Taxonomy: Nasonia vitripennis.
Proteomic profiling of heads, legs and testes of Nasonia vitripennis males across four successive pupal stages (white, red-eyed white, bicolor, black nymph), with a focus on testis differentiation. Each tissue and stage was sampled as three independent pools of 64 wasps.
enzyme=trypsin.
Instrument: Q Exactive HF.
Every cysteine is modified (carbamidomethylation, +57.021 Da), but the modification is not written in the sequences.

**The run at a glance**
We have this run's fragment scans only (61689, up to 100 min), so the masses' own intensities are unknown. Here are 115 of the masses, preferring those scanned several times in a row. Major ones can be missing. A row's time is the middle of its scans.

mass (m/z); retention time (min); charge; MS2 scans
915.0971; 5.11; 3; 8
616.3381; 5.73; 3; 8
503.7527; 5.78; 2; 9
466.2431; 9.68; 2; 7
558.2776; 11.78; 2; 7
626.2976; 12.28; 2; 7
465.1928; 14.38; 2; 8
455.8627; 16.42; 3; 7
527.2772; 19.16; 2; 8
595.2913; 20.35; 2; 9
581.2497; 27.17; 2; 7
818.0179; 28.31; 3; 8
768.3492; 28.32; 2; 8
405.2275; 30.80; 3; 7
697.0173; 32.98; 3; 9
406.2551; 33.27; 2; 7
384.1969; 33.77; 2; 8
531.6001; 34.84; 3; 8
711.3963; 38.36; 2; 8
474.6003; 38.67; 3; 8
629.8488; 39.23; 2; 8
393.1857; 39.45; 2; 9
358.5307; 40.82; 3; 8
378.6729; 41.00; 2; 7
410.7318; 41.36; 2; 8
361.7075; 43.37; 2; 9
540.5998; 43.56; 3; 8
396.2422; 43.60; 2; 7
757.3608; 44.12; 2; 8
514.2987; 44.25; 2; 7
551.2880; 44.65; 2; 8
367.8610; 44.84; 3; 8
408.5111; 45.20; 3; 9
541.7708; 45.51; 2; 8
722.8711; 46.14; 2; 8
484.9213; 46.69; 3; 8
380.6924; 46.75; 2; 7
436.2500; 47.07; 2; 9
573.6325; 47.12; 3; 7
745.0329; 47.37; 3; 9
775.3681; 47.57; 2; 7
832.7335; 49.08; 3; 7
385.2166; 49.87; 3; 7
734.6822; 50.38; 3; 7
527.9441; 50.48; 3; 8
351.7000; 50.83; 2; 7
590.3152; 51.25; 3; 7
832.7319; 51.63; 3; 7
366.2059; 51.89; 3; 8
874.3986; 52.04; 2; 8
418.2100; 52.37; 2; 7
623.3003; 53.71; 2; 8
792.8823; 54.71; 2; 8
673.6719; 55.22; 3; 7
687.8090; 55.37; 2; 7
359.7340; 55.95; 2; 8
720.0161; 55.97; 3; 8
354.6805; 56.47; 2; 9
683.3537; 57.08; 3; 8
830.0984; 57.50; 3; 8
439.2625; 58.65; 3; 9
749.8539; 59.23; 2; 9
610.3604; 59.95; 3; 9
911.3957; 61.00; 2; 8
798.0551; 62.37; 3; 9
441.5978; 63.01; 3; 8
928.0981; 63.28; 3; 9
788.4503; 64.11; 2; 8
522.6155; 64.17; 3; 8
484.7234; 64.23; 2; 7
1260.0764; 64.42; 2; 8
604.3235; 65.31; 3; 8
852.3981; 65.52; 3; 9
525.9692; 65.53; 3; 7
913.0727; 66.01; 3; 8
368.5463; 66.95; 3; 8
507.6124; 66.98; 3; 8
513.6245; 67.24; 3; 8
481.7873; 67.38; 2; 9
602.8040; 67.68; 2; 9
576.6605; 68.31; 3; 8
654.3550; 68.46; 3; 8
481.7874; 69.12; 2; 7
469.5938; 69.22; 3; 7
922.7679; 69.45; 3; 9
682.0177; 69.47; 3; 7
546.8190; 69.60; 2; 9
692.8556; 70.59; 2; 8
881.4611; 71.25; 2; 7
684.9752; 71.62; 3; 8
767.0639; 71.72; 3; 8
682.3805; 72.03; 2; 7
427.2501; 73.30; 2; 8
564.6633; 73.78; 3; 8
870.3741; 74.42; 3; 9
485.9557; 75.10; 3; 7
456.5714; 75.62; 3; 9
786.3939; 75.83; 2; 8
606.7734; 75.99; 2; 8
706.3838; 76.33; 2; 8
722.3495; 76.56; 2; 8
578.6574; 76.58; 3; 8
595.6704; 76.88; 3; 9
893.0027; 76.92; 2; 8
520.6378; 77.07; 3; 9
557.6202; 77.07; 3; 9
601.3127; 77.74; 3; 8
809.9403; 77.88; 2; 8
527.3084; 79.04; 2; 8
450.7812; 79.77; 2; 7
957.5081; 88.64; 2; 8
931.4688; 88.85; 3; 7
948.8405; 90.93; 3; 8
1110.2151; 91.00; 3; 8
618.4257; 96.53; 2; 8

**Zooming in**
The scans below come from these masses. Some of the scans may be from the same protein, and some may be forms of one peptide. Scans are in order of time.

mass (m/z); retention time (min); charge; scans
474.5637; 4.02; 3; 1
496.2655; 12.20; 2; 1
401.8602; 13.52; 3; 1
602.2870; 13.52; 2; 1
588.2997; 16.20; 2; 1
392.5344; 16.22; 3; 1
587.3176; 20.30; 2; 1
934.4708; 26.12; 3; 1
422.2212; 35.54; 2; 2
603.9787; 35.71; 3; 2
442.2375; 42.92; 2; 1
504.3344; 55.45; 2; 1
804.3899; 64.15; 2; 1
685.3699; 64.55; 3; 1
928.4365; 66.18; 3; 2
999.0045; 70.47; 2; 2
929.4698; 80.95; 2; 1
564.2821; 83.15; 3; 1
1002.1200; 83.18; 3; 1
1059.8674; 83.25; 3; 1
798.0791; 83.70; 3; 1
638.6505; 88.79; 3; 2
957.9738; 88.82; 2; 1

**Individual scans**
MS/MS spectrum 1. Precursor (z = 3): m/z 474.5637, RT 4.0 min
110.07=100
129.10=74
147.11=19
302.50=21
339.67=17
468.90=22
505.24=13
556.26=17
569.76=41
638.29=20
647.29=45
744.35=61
Call: RIEETDHQEHK (90%)
Protein: Clathrin heavy chain (100114717, A0A7M7LK07)
What each peak is:
immonium H	110.07
y1-H2O	129.10
y1	147.11
y5(2+)	339.67
precursor-NH3(3+)	468.90
b8(2+)	505.24
b9(2+)	569.76
b10(2+)	638.29
b6	744.35

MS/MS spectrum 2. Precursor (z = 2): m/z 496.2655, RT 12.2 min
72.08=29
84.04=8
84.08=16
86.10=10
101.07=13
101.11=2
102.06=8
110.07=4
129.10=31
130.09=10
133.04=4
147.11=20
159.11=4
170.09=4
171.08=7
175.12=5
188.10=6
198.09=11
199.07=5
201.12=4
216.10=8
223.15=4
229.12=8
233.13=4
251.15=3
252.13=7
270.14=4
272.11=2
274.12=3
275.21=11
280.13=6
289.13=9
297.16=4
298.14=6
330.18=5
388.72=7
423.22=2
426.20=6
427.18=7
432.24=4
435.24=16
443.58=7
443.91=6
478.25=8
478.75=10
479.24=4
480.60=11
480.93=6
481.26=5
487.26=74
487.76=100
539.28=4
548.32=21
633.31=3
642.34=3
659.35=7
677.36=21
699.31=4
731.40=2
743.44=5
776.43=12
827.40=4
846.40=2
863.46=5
Call: QSVELCKK (99%)
Protein: Clathrin heavy chain (100114717, A0A7M7LK07)
What each peak is:
immonium V	72.08
immonium E-H2O	84.04
immonium K-NH3	84.08
immonium L/I	86.10
a1	101.07
immonium K	101.11
immonium E	102.06
y1-H2O	129.10
y1-NH3	130.09
immonium C(cam)	133.04
y1	147.11
a2	188.10
b2-H2O	198.09
b2-NH3	199.07
internal VE-CO	201.12
b2	216.10
internal VE	229.12
internal LC	274.12
y2	275.21
internal CK	289.13
b3-H2O	297.16
b3-NH3	298.14
y5-H2O(2+)	330.18
y6(2+)	388.72
b7(2+)	423.22
b4-H2O	426.20
b4-NH3	427.18
y7(2+)	432.24
y3	435.24
precursor-H2O(2+)	487.26
precursor-NH3(2+)	487.76
b5-H2O	539.28
y4	548.32
y5-H2O	659.35
y5	677.36
b6-H2O	699.31
y6	776.43
b7-H2O	827.40
y7	863.46

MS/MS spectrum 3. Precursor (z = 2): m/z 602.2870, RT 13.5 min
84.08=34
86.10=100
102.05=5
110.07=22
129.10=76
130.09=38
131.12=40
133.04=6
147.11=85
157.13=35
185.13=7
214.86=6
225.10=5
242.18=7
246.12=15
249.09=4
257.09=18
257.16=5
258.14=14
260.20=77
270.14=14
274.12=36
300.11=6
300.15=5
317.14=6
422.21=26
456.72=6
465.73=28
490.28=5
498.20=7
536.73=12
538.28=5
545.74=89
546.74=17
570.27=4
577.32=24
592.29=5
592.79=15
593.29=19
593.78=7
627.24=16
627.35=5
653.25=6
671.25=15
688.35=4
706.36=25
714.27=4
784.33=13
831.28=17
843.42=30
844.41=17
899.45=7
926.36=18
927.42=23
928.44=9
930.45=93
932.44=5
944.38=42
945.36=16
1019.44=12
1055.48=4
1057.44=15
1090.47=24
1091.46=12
Call: ICSHESTELK (99%)
Protein: S-formylglutathione hydrolase (A0A7M7Q0H1)
What each peak is:
immonium K-NH3	84.08
immonium L/I	86.10
immonium E	102.05
immonium H	110.07
y1-H2O	129.10
y1-NH3	130.09
immonium C(cam)	133.04
y1	147.11
internal SH	225.10
y2-H2O	242.18
a2	246.12
y2	260.20
b2	274.12
y7(2+)	422.21
y8-H2O(2+)	456.72
y8(2+)	465.73
y4	490.28
b4	498.20
y9-H2O(2+)	536.73
y9(2+)	545.74
y5	577.32
precursor-H2O(2+)	593.29
precursor-NH3(2+)	593.78
y6-H2O	688.35
y6	706.36
b6	714.27
y7	843.42
b8-H2O	926.36
y8	930.45
b8	944.38
b9	1057.44
y9	1090.47

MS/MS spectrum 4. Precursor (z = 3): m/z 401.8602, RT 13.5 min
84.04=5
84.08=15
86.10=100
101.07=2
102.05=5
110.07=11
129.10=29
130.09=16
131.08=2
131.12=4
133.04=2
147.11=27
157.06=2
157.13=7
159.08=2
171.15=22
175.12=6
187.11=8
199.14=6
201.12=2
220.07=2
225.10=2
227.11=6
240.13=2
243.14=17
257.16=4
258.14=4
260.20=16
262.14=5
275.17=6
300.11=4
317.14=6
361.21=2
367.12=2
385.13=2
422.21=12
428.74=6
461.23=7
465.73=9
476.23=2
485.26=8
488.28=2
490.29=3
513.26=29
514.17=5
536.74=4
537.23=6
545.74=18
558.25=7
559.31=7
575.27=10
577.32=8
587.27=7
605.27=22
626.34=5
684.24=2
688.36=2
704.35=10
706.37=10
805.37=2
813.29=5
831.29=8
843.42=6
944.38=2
The same neutral mass as scan 3, at another charge and at about the same time. Recurring here: scan 3's y2, y4, y5, y6, y7, y7(2+), y8(2+) and y9(2+).
Call: ICSHESTELK (99%)
Protein: S-formylglutathione hydrolase (A0A7M7Q0H1)
What each peak is:
immonium E-H2O	84.04
immonium K-NH3	84.08
immonium L/I	86.10
immonium E	102.05
immonium H	110.07
y1-H2O	129.10
y1-NH3	130.09
immonium C(cam)	133.04
y1	147.11
internal SH	225.10
internal EL	243.14
y2	260.20
internal CSH-H2O	367.12
internal CSH	385.13
y7(2+)	422.21
y8(2+)	465.73
y4	490.29
internal CSHE	514.17
y9-H2O(2+)	536.74
y9-NH3(2+)	537.23
y9(2+)	545.74
y5-H2O	559.31
y5	577.32
y6-H2O	688.36
y6	706.37
y7	843.42
b8	944.38

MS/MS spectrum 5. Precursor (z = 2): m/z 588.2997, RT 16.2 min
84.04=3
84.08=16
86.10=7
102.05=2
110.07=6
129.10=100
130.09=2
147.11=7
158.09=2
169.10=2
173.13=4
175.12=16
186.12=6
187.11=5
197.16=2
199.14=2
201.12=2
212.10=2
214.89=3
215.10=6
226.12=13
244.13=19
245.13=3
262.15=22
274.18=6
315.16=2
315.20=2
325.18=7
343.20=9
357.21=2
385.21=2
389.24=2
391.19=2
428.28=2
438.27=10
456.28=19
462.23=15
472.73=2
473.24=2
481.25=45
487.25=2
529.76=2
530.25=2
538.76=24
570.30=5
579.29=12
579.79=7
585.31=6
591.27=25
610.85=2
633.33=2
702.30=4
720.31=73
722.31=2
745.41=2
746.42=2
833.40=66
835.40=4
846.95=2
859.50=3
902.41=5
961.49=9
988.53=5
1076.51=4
Call: VDKLEEAESR (99%)
Protein: Clathrin heavy chain (100114717, A0A7M7LK07)
What each peak is:
immonium E-H2O	84.04
immonium K-NH3	84.08
immonium L/I	86.10
immonium E	102.05
y1-NH3	158.09
y1	175.12
a2	187.11
b2	215.10
internal DK	244.13
y2-NH3	245.13
y2	262.15
a3	315.20
b3-H2O	325.18
b3	343.20
internal DKL	357.21
y3	391.19
a4	428.28
b4-H2O	438.27
b4	456.28
y4	462.23
y8-NH3(2+)	472.73
y8-NH3(2+) 13C	473.24
y8(2+)	481.25
y9-H2O(2+)	529.76
y9-NH3(2+)	530.25
y9(2+)	538.76
precursor-H2O(2+)	579.29
precursor-NH3(2+)	579.79
y5	591.27
y6-H2O	702.30
y6	720.31
y7	833.40
y8	961.49

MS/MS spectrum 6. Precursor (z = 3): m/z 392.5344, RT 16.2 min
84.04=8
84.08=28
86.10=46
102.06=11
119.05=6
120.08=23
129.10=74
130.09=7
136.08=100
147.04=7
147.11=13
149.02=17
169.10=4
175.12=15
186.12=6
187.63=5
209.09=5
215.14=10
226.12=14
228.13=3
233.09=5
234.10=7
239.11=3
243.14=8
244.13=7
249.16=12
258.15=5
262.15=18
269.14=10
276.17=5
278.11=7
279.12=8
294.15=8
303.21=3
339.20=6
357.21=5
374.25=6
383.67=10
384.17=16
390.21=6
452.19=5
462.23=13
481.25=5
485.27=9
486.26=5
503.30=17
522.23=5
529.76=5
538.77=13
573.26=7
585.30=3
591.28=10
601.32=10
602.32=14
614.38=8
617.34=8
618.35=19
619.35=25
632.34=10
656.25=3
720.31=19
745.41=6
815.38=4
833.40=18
Same neutral mass as scan 5, at another charge and at about the same time. Shared peaks include scan 5's y1, y2, y4, y5, y6, y7, y8(2+) and y9(2+).
Call: VDKLEEAESR (99%)
Protein: Clathrin heavy chain (100114717, A0A7M7LK07)
What each peak is:
immonium E-H2O	84.04
immonium K-NH3	84.08
immonium L/I	86.10
immonium E	102.06
y1	175.12
y2	262.15
internal DKL	357.21
y4	462.23
y8(2+)	481.25
y9-H2O(2+)	529.76
y9(2+)	538.77
y5-H2O	573.26
y5	591.28
y6	720.31
y7-H2O	815.38
y7	833.40

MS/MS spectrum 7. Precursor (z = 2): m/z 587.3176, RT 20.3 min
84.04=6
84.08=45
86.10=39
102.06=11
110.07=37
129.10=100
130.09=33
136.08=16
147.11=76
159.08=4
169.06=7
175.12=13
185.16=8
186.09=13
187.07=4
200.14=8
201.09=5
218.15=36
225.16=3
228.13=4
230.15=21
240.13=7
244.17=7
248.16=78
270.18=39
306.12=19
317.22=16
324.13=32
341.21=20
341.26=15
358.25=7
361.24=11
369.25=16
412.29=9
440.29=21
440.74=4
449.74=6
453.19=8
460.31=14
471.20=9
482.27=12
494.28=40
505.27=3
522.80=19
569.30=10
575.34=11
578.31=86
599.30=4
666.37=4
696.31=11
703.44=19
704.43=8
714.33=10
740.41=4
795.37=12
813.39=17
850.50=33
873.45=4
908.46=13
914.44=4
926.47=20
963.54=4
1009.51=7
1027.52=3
Call: EGHFKDVITK (99%)
Protein: Clathrin heavy chain (100114717, A0A7M7LK07)
What each peak is:
immonium E-H2O	84.04
immonium K-NH3	84.08
immonium L/I	86.10
a1	102.06
immonium H	110.07
y1-H2O	129.10
y1-NH3	130.09
y1	147.11
a2	159.08
b2-H2O	169.06
b2	187.07
y2-H2O	230.15
y2	248.16
b3-H2O	306.12
b3	324.13
y3	361.24
b4-H2O	453.19
y4	460.31
b4	471.20
y8(2+)	494.28
y9(2+)	522.80
y5	575.34
precursor-H2O(2+)	578.31
b5	599.30
b6-H2O	696.31
y6	703.44
b6	714.33
b7-H2O	795.37
b7	813.39
y7	850.50
b8-H2O	908.46
b8	926.47
b9-H2O	1009.51
b9	1027.52

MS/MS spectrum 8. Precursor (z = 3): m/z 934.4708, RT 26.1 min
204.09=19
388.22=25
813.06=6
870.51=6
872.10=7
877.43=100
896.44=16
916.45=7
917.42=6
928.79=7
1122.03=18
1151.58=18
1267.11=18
Call: unknown

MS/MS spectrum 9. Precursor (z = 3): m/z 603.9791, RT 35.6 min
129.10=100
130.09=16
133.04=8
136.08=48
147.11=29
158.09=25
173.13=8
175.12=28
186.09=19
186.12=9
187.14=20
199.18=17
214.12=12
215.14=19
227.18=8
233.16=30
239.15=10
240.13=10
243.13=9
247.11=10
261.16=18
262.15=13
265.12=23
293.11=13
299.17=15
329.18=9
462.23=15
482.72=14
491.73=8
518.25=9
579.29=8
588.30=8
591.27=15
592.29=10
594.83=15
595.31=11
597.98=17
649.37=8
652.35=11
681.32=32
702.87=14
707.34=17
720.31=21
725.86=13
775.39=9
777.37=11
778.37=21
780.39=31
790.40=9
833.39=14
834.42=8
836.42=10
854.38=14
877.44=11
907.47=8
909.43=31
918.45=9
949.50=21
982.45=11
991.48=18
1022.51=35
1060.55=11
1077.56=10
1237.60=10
Compared with scan 5, this peptide measures about 634.33 Da heavier. Shared peaks include that scan's y1, y2, y4, y5, y6 and y7.
Call: EYITKVDKLEEAESR (99%)
Protein: Clathrin heavy chain (100114717, A0A7M7LK07)
What each peak is:
immonium Y	136.08
y1-NH3	158.09
y1	175.12
y2	262.15
a2	265.12
b2	293.11
y4	462.23
y10-H2O(2+)	579.29
y10(2+)	588.30
y5	591.27
precursor-H2O(3+)	597.98
y11(2+)	652.35
y12(2+)	702.87
y6	720.31
y7	833.39

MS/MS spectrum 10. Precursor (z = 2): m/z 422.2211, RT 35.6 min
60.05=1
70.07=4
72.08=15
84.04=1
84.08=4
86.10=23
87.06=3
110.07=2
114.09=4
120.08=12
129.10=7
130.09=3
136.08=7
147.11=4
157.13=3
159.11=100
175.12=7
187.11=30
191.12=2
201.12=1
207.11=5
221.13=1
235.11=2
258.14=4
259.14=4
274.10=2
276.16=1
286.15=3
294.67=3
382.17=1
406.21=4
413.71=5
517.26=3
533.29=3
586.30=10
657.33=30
Call: SVAYFTR (85%); else something else (15%)
Protein: Clathrin heavy chain (100114717, A0A7M7LK07)
What each peak is:
a1	60.05
immonium V	72.08
immonium F	120.08
immonium Y	136.08
a2	159.11
y1	175.12
b2	187.11
internal AY-CO	207.11
internal AY	235.11
b3	258.14
y2-NH3	259.14
y2	276.16
y3-NH3	406.21
y4	586.30
y5	657.33

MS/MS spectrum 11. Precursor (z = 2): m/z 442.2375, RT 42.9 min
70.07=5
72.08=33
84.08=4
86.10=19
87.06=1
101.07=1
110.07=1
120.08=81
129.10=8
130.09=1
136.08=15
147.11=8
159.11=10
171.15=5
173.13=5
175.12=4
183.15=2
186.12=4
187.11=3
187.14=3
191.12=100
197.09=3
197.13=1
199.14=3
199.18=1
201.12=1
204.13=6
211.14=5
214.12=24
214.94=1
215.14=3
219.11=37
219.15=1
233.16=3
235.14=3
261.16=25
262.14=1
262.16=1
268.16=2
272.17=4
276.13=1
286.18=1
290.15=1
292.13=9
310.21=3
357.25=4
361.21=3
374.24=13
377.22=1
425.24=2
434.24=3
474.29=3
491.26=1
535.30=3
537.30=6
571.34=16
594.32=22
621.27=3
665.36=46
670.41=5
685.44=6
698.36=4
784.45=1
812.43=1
Call: AFAGYLGGK (99%)
Protein: S-formylglutathione hydrolase (A0A7M7Q0H1)
What each peak is:
immonium K-NH3	84.08
immonium L/I	86.10
immonium F	120.08
y1-H2O	129.10
y1-NH3	130.09
immonium Y	136.08
y1	147.11
y2-H2O	186.12
y2-NH3	187.11
a2	191.12
y2	204.13
b2	219.11
y3	261.16
internal FAG	276.13
b3	290.15
internal AGY	292.13
y4	374.24
y5	537.30
y6	594.32
y7	665.36
y8	812.43
Probably co-isolated: VNVPLVDK (2+), giving b2 214.12, y3 361.21, y4 474.29, y5 571.34, y6 670.41, y7 784.45

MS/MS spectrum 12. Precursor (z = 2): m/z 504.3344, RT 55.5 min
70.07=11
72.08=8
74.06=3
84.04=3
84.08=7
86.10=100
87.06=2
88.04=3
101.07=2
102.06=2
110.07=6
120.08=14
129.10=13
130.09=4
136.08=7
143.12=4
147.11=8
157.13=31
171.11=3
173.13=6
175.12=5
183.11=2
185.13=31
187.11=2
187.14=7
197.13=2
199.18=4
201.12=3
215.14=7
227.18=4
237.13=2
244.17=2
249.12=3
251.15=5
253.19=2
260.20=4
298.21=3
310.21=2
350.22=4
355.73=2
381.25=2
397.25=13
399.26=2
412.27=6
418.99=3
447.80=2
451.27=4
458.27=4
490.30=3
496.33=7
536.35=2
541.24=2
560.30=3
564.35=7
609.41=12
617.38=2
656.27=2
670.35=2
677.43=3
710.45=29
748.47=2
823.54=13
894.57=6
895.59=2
Call: LAITLVHLK (99%)
Protein: Clathrin heavy chain (100114717, A0A7M7LK07)
What each peak is:
immonium V	72.08
immonium T	74.06
immonium K-NH3	84.08
immonium L/I	86.10
immonium H	110.07
y1-H2O	129.10
y1-NH3	130.09
y1	147.11
a2	157.13
b2	185.13
internal IT-CO	187.14
internal IT-H2O	197.13
internal IT	215.14
internal VH	237.13
internal HL	251.15
y2	260.20
b3	298.21
internal LVH	350.22
y6(2+)	355.73
b4-H2O	381.25
y3	397.25
b4	399.26
y7(2+)	412.27
y8(2+)	447.80
internal TLVH	451.27
y4	496.33
y5	609.41
y6	710.45
b7	748.47
y7	823.54
y8	894.57

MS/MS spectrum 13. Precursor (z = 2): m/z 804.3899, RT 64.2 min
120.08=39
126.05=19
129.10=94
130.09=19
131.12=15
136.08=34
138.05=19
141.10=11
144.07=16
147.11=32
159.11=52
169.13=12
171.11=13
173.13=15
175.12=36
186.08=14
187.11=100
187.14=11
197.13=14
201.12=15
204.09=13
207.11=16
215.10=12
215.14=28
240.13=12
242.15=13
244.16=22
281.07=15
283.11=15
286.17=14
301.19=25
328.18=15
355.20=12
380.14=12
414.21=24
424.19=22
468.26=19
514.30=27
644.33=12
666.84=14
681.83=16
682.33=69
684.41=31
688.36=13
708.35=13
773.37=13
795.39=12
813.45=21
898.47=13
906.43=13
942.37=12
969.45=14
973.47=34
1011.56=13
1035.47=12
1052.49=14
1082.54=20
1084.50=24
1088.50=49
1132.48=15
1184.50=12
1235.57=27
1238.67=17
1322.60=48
Call: SVVSFDCEGINVGPK (99%)
Protein: 3'-5' exonuclease domain-containing protein (A0A7M6ULF7)
What each peak is:
immonium F	120.08
y1-H2O	129.10
y1-NH3	130.09
y1	147.11
a2	159.11
b2	187.11
y2	244.16
b3	286.17
y3	301.19
b4-H2O	355.20
y5	514.30
y7	684.41
y8	813.45
y9	973.47
y10	1088.50
y11	1235.57
y12	1322.60

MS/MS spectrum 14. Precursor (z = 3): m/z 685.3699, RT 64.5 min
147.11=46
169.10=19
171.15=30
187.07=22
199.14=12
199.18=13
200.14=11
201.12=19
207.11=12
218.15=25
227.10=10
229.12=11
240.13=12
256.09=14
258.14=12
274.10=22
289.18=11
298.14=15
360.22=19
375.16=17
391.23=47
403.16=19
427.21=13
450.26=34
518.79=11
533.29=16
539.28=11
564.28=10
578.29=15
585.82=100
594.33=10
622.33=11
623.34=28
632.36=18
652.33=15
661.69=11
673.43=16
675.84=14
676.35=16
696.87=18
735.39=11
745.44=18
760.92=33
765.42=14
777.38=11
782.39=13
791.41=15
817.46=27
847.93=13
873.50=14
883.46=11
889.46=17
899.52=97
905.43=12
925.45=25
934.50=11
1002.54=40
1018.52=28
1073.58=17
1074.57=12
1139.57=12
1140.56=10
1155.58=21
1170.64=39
Call: ADSFLKDQLHPESLIAAAK (99%)
Protein: S-formylglutathione hydrolase (A0A7M7Q0H1)
What each peak is:
y1	147.11
b2	187.07
y2-H2O	200.14
y2-NH3	201.12
y2	218.15
internal PE	227.10
b3-H2O	256.09
b3	274.10
y3	289.18
y4	360.22
b4-H2O	403.16
y9(2+)	450.26
y10(2+)	518.79
b10(2+)	578.29
y17(3+)	623.34
y18(3+)	661.69
y13(2+)	696.87
y14(2+)	760.92
b7	777.38
b14-H2O(2+)	782.39
y15(2+)	817.46
b15(2+)	847.93
b16(2+)	883.46
y9	899.52
b8	905.43
y17(2+)	934.50
b9	1018.52
b10	1155.58
Probably co-isolated: VVPAEQLVSEAVK (2+), giving b2 199.14, y5 533.29, y6 632.36, y7 745.44, y8 873.50, y9 1002.54, y10 1073.58, y11 1170.64

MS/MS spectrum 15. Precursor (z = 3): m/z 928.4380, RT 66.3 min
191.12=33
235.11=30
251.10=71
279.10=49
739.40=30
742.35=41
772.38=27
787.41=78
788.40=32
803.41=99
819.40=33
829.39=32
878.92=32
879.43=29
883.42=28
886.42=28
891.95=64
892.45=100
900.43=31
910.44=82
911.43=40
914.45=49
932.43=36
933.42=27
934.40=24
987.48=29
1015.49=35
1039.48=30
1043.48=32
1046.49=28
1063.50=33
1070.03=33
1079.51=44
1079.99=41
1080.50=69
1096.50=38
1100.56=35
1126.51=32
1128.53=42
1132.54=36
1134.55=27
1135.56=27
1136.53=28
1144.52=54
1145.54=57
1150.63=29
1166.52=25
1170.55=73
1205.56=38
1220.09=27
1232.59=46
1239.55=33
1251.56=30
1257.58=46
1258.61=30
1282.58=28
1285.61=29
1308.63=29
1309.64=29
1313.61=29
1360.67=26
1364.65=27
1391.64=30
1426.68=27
Call: AYHEQLSVSEITNACFEPANQM[+15.9949]VK selected as M+1 (90%)
Protein: a variant or close relative of Tubulin alpha chain (100123147, A0A7M7G8B7)
What each peak is:
b2	235.11
y7-CH4SO	739.40
b6	742.35
b14(2+)	772.38
y7	803.41
b7	829.39
b8-H2O	910.44
b8-NH3	911.43
y8-H2O	914.45
y8	932.43
b9	1015.49
y9	1079.51
b10-H2O	1126.51
y20-H2O(2+)	1132.54
b10	1144.52
y10	1239.55
precursor(2+)	1391.64

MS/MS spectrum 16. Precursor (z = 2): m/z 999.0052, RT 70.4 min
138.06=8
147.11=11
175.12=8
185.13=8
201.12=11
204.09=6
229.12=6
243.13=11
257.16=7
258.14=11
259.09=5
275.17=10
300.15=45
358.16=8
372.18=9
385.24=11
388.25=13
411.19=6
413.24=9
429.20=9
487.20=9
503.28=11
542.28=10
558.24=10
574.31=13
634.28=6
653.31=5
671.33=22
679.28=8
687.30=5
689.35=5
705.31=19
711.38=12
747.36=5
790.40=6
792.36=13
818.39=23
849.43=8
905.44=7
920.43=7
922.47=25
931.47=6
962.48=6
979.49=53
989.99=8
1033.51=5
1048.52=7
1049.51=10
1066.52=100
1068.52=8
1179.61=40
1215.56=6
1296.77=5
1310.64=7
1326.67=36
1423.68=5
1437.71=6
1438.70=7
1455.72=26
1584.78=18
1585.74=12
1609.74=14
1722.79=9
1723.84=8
Call: LADLEEFISGPNHADIQK (99%)
Protein: Clathrin heavy chain (100114717, A0A7M7LK07)
What each peak is:
y1	147.11
b2	185.13
internal IS	201.12
internal DL	229.12
internal LE	243.13
y2-H2O	257.16
y2-NH3	258.14
internal EE	259.09
y2	275.17
b3	300.15
internal DLE	358.16
internal LEE	372.18
a4	385.24
y3	388.25
b4	413.24
internal ADLE	429.20
internal DLEE	487.20
y4	503.28
b5	542.28
y5	574.31
b6-H2O	653.31
b6	671.33
y6	711.38
a7	790.40
b7	818.39
y15(2+)	849.43
y8-NH3	905.44
y8	922.47
b8	931.47
y9	979.49
precursor-H2O(2+)	989.99
y10-H2O	1048.52
y10	1066.52
y11	1179.61
y12	1326.67
b13	1423.68
y13-H2O	1437.71
y13-NH3	1438.70
y13	1455.72
b15	1609.74

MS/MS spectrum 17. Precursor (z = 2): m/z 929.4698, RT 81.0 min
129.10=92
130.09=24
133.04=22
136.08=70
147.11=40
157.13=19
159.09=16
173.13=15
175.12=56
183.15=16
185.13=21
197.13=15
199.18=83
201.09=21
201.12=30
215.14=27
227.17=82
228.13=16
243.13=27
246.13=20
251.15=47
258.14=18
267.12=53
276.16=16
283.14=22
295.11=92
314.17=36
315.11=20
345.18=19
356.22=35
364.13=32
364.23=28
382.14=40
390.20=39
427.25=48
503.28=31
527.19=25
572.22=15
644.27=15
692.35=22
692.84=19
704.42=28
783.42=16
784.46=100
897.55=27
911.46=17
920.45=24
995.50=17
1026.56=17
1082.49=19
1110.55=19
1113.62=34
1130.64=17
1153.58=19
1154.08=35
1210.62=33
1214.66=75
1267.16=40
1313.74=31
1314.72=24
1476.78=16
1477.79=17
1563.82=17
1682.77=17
Call: M[+15.9949]FSYVTSELPALINEK (99%)
Protein: S-formylglutathione hydrolase (A0A7M7Q0H1)
What each peak is:
y1-H2O	129.10
y1-NH3	130.09
immonium Y	136.08
y1	147.11
y2-H2O	258.14
a2	267.12
b2	295.11
b3-H2O	364.13
b3	382.14
y3	390.20
y4	503.28
b4-H2O	527.19
b5	644.27
y7	784.46
y8	897.55
precursor-H2O(2+)	920.45
y10	1113.62
y11	1214.66
y12	1313.74
y13	1476.78
y13 13C	1477.79
y14	1563.82

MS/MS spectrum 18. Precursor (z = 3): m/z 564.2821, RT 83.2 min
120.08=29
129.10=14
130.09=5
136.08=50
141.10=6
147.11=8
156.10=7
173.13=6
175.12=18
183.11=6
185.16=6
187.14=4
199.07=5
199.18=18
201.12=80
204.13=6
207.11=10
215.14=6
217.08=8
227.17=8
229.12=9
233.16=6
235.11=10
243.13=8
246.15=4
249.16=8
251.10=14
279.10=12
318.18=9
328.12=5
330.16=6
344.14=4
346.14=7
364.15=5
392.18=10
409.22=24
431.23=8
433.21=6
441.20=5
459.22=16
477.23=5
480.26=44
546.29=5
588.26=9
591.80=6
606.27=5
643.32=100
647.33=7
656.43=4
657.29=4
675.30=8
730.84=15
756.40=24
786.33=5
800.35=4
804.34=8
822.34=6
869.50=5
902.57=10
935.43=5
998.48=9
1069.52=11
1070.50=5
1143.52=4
Call: ESFIESELIYAYAR (99%)
Protein: Clathrin heavy chain (100114717, A0A7M7LK07)
What each peak is:
immonium F	120.08
immonium Y	136.08
y1	175.12
b2-H2O	199.07
internal LI-CO	199.18
internal SF-CO	207.11
internal IE-CO	215.14
b2	217.08
internal LI	227.17
internal SF	235.11
internal IE	243.13
y2	246.15
internal IES	330.16
b3-H2O	346.14
b3	364.15
y3	409.22
b4-H2O	459.22
b4	477.23
y4	480.26
b5-H2O	588.26
b5	606.27
y5	643.32
b6-H2O	675.30
y6	756.40
b7-H2O	804.34
b7	822.34
b8	935.43

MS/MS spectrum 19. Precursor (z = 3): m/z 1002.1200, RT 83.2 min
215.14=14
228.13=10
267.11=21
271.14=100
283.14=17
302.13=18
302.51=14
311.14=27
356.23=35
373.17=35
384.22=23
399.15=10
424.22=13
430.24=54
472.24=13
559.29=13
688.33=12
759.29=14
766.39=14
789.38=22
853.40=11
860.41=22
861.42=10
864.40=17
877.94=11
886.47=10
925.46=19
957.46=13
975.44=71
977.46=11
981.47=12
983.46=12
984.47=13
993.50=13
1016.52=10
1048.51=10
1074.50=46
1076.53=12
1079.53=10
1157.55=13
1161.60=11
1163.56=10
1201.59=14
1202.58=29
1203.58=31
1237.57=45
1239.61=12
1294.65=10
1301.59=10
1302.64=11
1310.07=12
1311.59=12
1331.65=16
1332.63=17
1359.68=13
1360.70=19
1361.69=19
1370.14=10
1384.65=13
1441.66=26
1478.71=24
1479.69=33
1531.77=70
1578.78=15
Call: GVNIPGEDASSDFGSGAGFYVDATEEPWK selected as M+2 (90%)
Protein: S-formylglutathione hydrolase (A0A7M7Q0H1)
What each peak is:
b3	271.14
internal ATE	302.13
a4	356.23
b4	384.22
internal PGED	399.15
y3	430.24
y4	559.29
y5	688.33
y6	789.38
b9	853.40
y7	860.41
y8	975.44
y9	1074.50
y10	1237.57
y25(2+)	1310.07
y11	1384.65
y12	1441.66

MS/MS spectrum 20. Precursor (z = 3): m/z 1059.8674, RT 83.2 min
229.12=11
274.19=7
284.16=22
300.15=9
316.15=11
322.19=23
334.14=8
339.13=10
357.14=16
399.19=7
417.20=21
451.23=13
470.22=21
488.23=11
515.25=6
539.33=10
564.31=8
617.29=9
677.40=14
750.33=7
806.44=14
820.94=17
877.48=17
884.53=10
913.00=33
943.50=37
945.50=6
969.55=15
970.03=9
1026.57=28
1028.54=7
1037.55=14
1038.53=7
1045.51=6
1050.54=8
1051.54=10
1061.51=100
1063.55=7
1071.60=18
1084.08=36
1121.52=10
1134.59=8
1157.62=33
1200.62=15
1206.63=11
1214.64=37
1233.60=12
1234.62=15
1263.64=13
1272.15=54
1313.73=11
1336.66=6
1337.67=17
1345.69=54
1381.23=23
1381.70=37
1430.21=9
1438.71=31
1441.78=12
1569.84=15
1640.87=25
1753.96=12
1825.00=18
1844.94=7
Call: TSIDAFDNFDNIALAQQLEKHELIEFR (99%)
Protein: Clathrin heavy chain (100114717, A0A7M7LK07)
What each peak is:
internal ID	229.12
b3-H2O	284.16
internal IDA	300.15
internal SID	316.15
y2	322.19
internal DAF	334.14
b4-H2O	399.19
b4	417.20
y3	451.23
b5-H2O	470.22
b5	488.23
y4	564.31
b6-H2O	617.29
y5	677.40
b7	750.33
y6	806.44
y13(2+)	820.94
y14(2+)	877.48
y15(2+)	913.00
y7	943.50
y16(2+)	969.55
y17(2+)	1026.57
y8	1071.60
y18(2+)	1084.08
y19(2+)	1157.62
y20(2+)	1214.64
y21-NH3(2+)	1263.64
y21(2+)	1272.15
y10	1313.73
y22(2+)	1345.69
y24-NH3(2+)	1430.21
y24(2+)	1438.71
y11	1441.78
y12	1569.84
y13	1640.87
y14	1753.96
y15	1825.00

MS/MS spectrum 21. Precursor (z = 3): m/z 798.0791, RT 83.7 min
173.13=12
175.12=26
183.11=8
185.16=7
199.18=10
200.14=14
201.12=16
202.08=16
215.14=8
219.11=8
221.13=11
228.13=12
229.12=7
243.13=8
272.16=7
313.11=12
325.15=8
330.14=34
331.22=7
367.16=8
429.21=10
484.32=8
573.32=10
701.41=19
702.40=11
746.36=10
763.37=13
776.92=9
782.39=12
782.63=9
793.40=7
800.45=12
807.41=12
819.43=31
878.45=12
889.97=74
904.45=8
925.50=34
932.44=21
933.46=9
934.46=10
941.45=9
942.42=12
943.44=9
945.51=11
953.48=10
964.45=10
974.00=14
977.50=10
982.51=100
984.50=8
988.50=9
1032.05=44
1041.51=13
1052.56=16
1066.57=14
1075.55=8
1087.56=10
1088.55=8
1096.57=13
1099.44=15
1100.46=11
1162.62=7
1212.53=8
Call: SNQVNAPEYLFLISDLAGERR (90%)
Protein: Protein strawberry notch (A0A7M7PU40)
What each peak is:
internal IS-CO	173.13
y1	175.12
internal IS-H2O	183.11
internal QV-CO	200.14
internal IS	201.12
b2	202.08
internal QV	228.13
internal DL	229.12
b3-NH3	313.11
b3	330.14
y2	331.22
b4	429.21
y6	701.41
y13(2+)	776.92
y15(2+)	889.97
y16(2+)	925.50
y17-NH3(2+)	974.00
y17(2+)	982.51
y18(2+)	1032.05
y19-NH3(2+)	1087.56

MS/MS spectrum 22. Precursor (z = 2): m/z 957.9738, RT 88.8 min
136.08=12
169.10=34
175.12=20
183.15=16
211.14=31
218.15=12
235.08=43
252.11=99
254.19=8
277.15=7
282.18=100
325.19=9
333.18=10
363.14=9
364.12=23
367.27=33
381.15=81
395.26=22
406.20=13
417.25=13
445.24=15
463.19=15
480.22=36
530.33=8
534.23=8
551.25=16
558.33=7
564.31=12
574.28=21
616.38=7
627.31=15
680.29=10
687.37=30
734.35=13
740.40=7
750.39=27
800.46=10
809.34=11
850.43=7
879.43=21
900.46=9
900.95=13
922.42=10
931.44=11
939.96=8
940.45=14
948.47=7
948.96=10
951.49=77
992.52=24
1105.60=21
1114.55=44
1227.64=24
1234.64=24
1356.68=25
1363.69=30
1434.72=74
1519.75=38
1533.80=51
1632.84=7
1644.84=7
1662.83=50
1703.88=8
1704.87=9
Call: NHEVAEELLEWFLER selected as M+1 (99%)
Protein: Clathrin heavy chain (100114717, A0A7M7LK07)
What each peak is:
y1	175.12
b2-NH3	235.08
b2	252.11
b3-H2O	363.14
b3-NH3	364.12
b3	381.15
y3	417.25
b4-NH3	463.19
b4	480.22
b5-NH3	534.23
b5	551.25
y4	564.31
b6	680.29
y5	750.39
b7	809.34
y6	879.43
y14(2+)	900.46
y14(2+) 13C	900.95
b8	922.42
precursor-H2O(2+)	948.47
precursor-NH3(2+)	948.96
y7	992.52
y8	1105.60
y9	1234.64
y10	1363.69
y11	1434.72
y12	1533.80
y13-H2O	1644.84
y13	1662.83

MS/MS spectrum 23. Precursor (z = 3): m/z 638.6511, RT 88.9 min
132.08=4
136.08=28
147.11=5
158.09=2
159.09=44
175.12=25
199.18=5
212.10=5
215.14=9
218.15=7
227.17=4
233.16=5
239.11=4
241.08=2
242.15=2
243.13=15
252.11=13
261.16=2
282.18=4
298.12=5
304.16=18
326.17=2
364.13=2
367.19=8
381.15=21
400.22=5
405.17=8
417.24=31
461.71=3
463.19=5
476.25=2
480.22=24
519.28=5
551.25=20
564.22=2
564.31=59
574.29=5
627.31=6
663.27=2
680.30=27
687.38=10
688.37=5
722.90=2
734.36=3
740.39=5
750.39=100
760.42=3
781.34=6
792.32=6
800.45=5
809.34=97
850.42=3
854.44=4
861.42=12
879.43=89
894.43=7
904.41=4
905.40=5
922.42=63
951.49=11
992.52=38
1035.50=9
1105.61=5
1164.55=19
Call: NHEVAEELLEWFLER (99%)
Protein: Clathrin heavy chain (100114717, A0A7M7LK07)
What each peak is:
y1-NH3	158.09
immonium W	159.09
y1	175.12
internal LL-CO	199.18
internal EL-CO	215.14
internal LL	227.17
internal FL-CO	233.16
internal EL	243.13
b2	252.11
internal FL	261.16
y2	304.16
b3-NH3	364.13
y5-NH3(2+)	367.19
b3	381.15
y3-NH3	400.22
b7(2+)	405.17
y3	417.24
b8(2+)	461.71
b4-NH3	463.19
b4	480.22
b5	551.25
y4	564.31
b6-NH3	663.27
b6	680.30
y5	750.39
a7	781.34
b7-NH3	792.32
b7	809.34
y6-H2O	861.42
y6	879.43
a8	894.43
b8-H2O	904.41
b8-NH3	905.40
b8	922.42
y7	992.52
b9	1035.50
b10	1164.55
Probably co-isolated: LPAIYEIYPNLFFDAK (3+), giving y1 147.11, y2 218.15, b3 282.18, y5 627.31, b7 800.45, y7 854.44, y8 951.49

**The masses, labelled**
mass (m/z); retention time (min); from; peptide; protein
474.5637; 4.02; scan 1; RIEETDHQEHK; Clathrin heavy chain (A0A7M7LK07)
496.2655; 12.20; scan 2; QSVELCKK; Clathrin heavy chain (A0A7M7LK07)
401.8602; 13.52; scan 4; ICSHESTELK; S-formylglutathione hydrolase (A0A7M7Q0H1)
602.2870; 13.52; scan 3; ICSHESTELK; S-formylglutathione hydrolase (A0A7M7Q0H1)
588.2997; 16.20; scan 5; VDKLEEAESR; Clathrin heavy chain (A0A7M7LK07)
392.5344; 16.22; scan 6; VDKLEEAESR; Clathrin heavy chain (A0A7M7LK07)
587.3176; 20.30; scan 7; EGHFKDVITK; Clathrin heavy chain (A0A7M7LK07)
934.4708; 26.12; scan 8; unassigned; -
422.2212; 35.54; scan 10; SVAYFTR; Clathrin heavy chain (A0A7M7LK07)
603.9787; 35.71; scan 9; EYITKVDKLEEAESR; Clathrin heavy chain (A0A7M7LK07)
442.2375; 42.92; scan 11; AFAGYLGGK; S-formylglutathione hydrolase (A0A7M7Q0H1)
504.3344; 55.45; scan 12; LAITLVHLK; Clathrin heavy chain (A0A7M7LK07)
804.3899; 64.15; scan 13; SVVSFDCEGINVGPK; 3'-5' exonuclease domain-containing protein (A0A7M6ULF7)
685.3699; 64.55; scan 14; ADSFLKDQLHPESLIAAAK; S-formylglutathione hydrolase (A0A7M7Q0H1)
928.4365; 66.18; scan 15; AYHEQLSVSEITNACFEPANQM[+15.9949]VK selected as M+1; a variant or close relative of Tubulin alpha chain (A0A7M7G8B7)
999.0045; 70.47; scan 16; LADLEEFISGPNHADIQK; Clathrin heavy chain (A0A7M7LK07)
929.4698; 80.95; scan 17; M[+15.9949]FSYVTSELPALINEK; S-formylglutathione hydrolase (A0A7M7Q0H1)
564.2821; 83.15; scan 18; ESFIESELIYAYAR; Clathrin heavy chain (A0A7M7LK07)
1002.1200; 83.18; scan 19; GVNIPGEDASSDFGSGAGFYVDATEEPWK selected as M+2; S-formylglutathione hydrolase (A0A7M7Q0H1)
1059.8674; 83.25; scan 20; TSIDAFDNFDNIALAQQLEKHELIEFR; Clathrin heavy chain (A0A7M7LK07)
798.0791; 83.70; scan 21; SNQVNAPEYLFLISDLAGERR; Protein strawberry notch (A0A7M7PU40)
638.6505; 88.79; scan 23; NHEVAEELLEWFLER; Clathrin heavy chain (A0A7M7LK07)
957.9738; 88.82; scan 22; NHEVAEELLEWFLER selected as M+1; Clathrin heavy chain (A0A7M7LK07)

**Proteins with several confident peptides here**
- Scans 1, 2, 5, 6, 7, 9, 10, 12, 16, 18, 20, 22 and 23: 11 peptides of Clathrin heavy chain (100114717, A0A7M7LK07). These scans cover residues 1166-1179, 1183-1200, 1227-1235, 1388-1397, 1435-1441, 1482-1508, 1523-1530, 1546-1560 and 1605-1630 of its 1680 residues.
- Scans 3, 4, 11, 14, 17 and 19: 5 peptides of S-formylglutathione hydrolase (A0A7M7Q0H1). These scans cover residues 19-28, 88-116, 121-136, 188-196 and 228-246 of its 285 residues.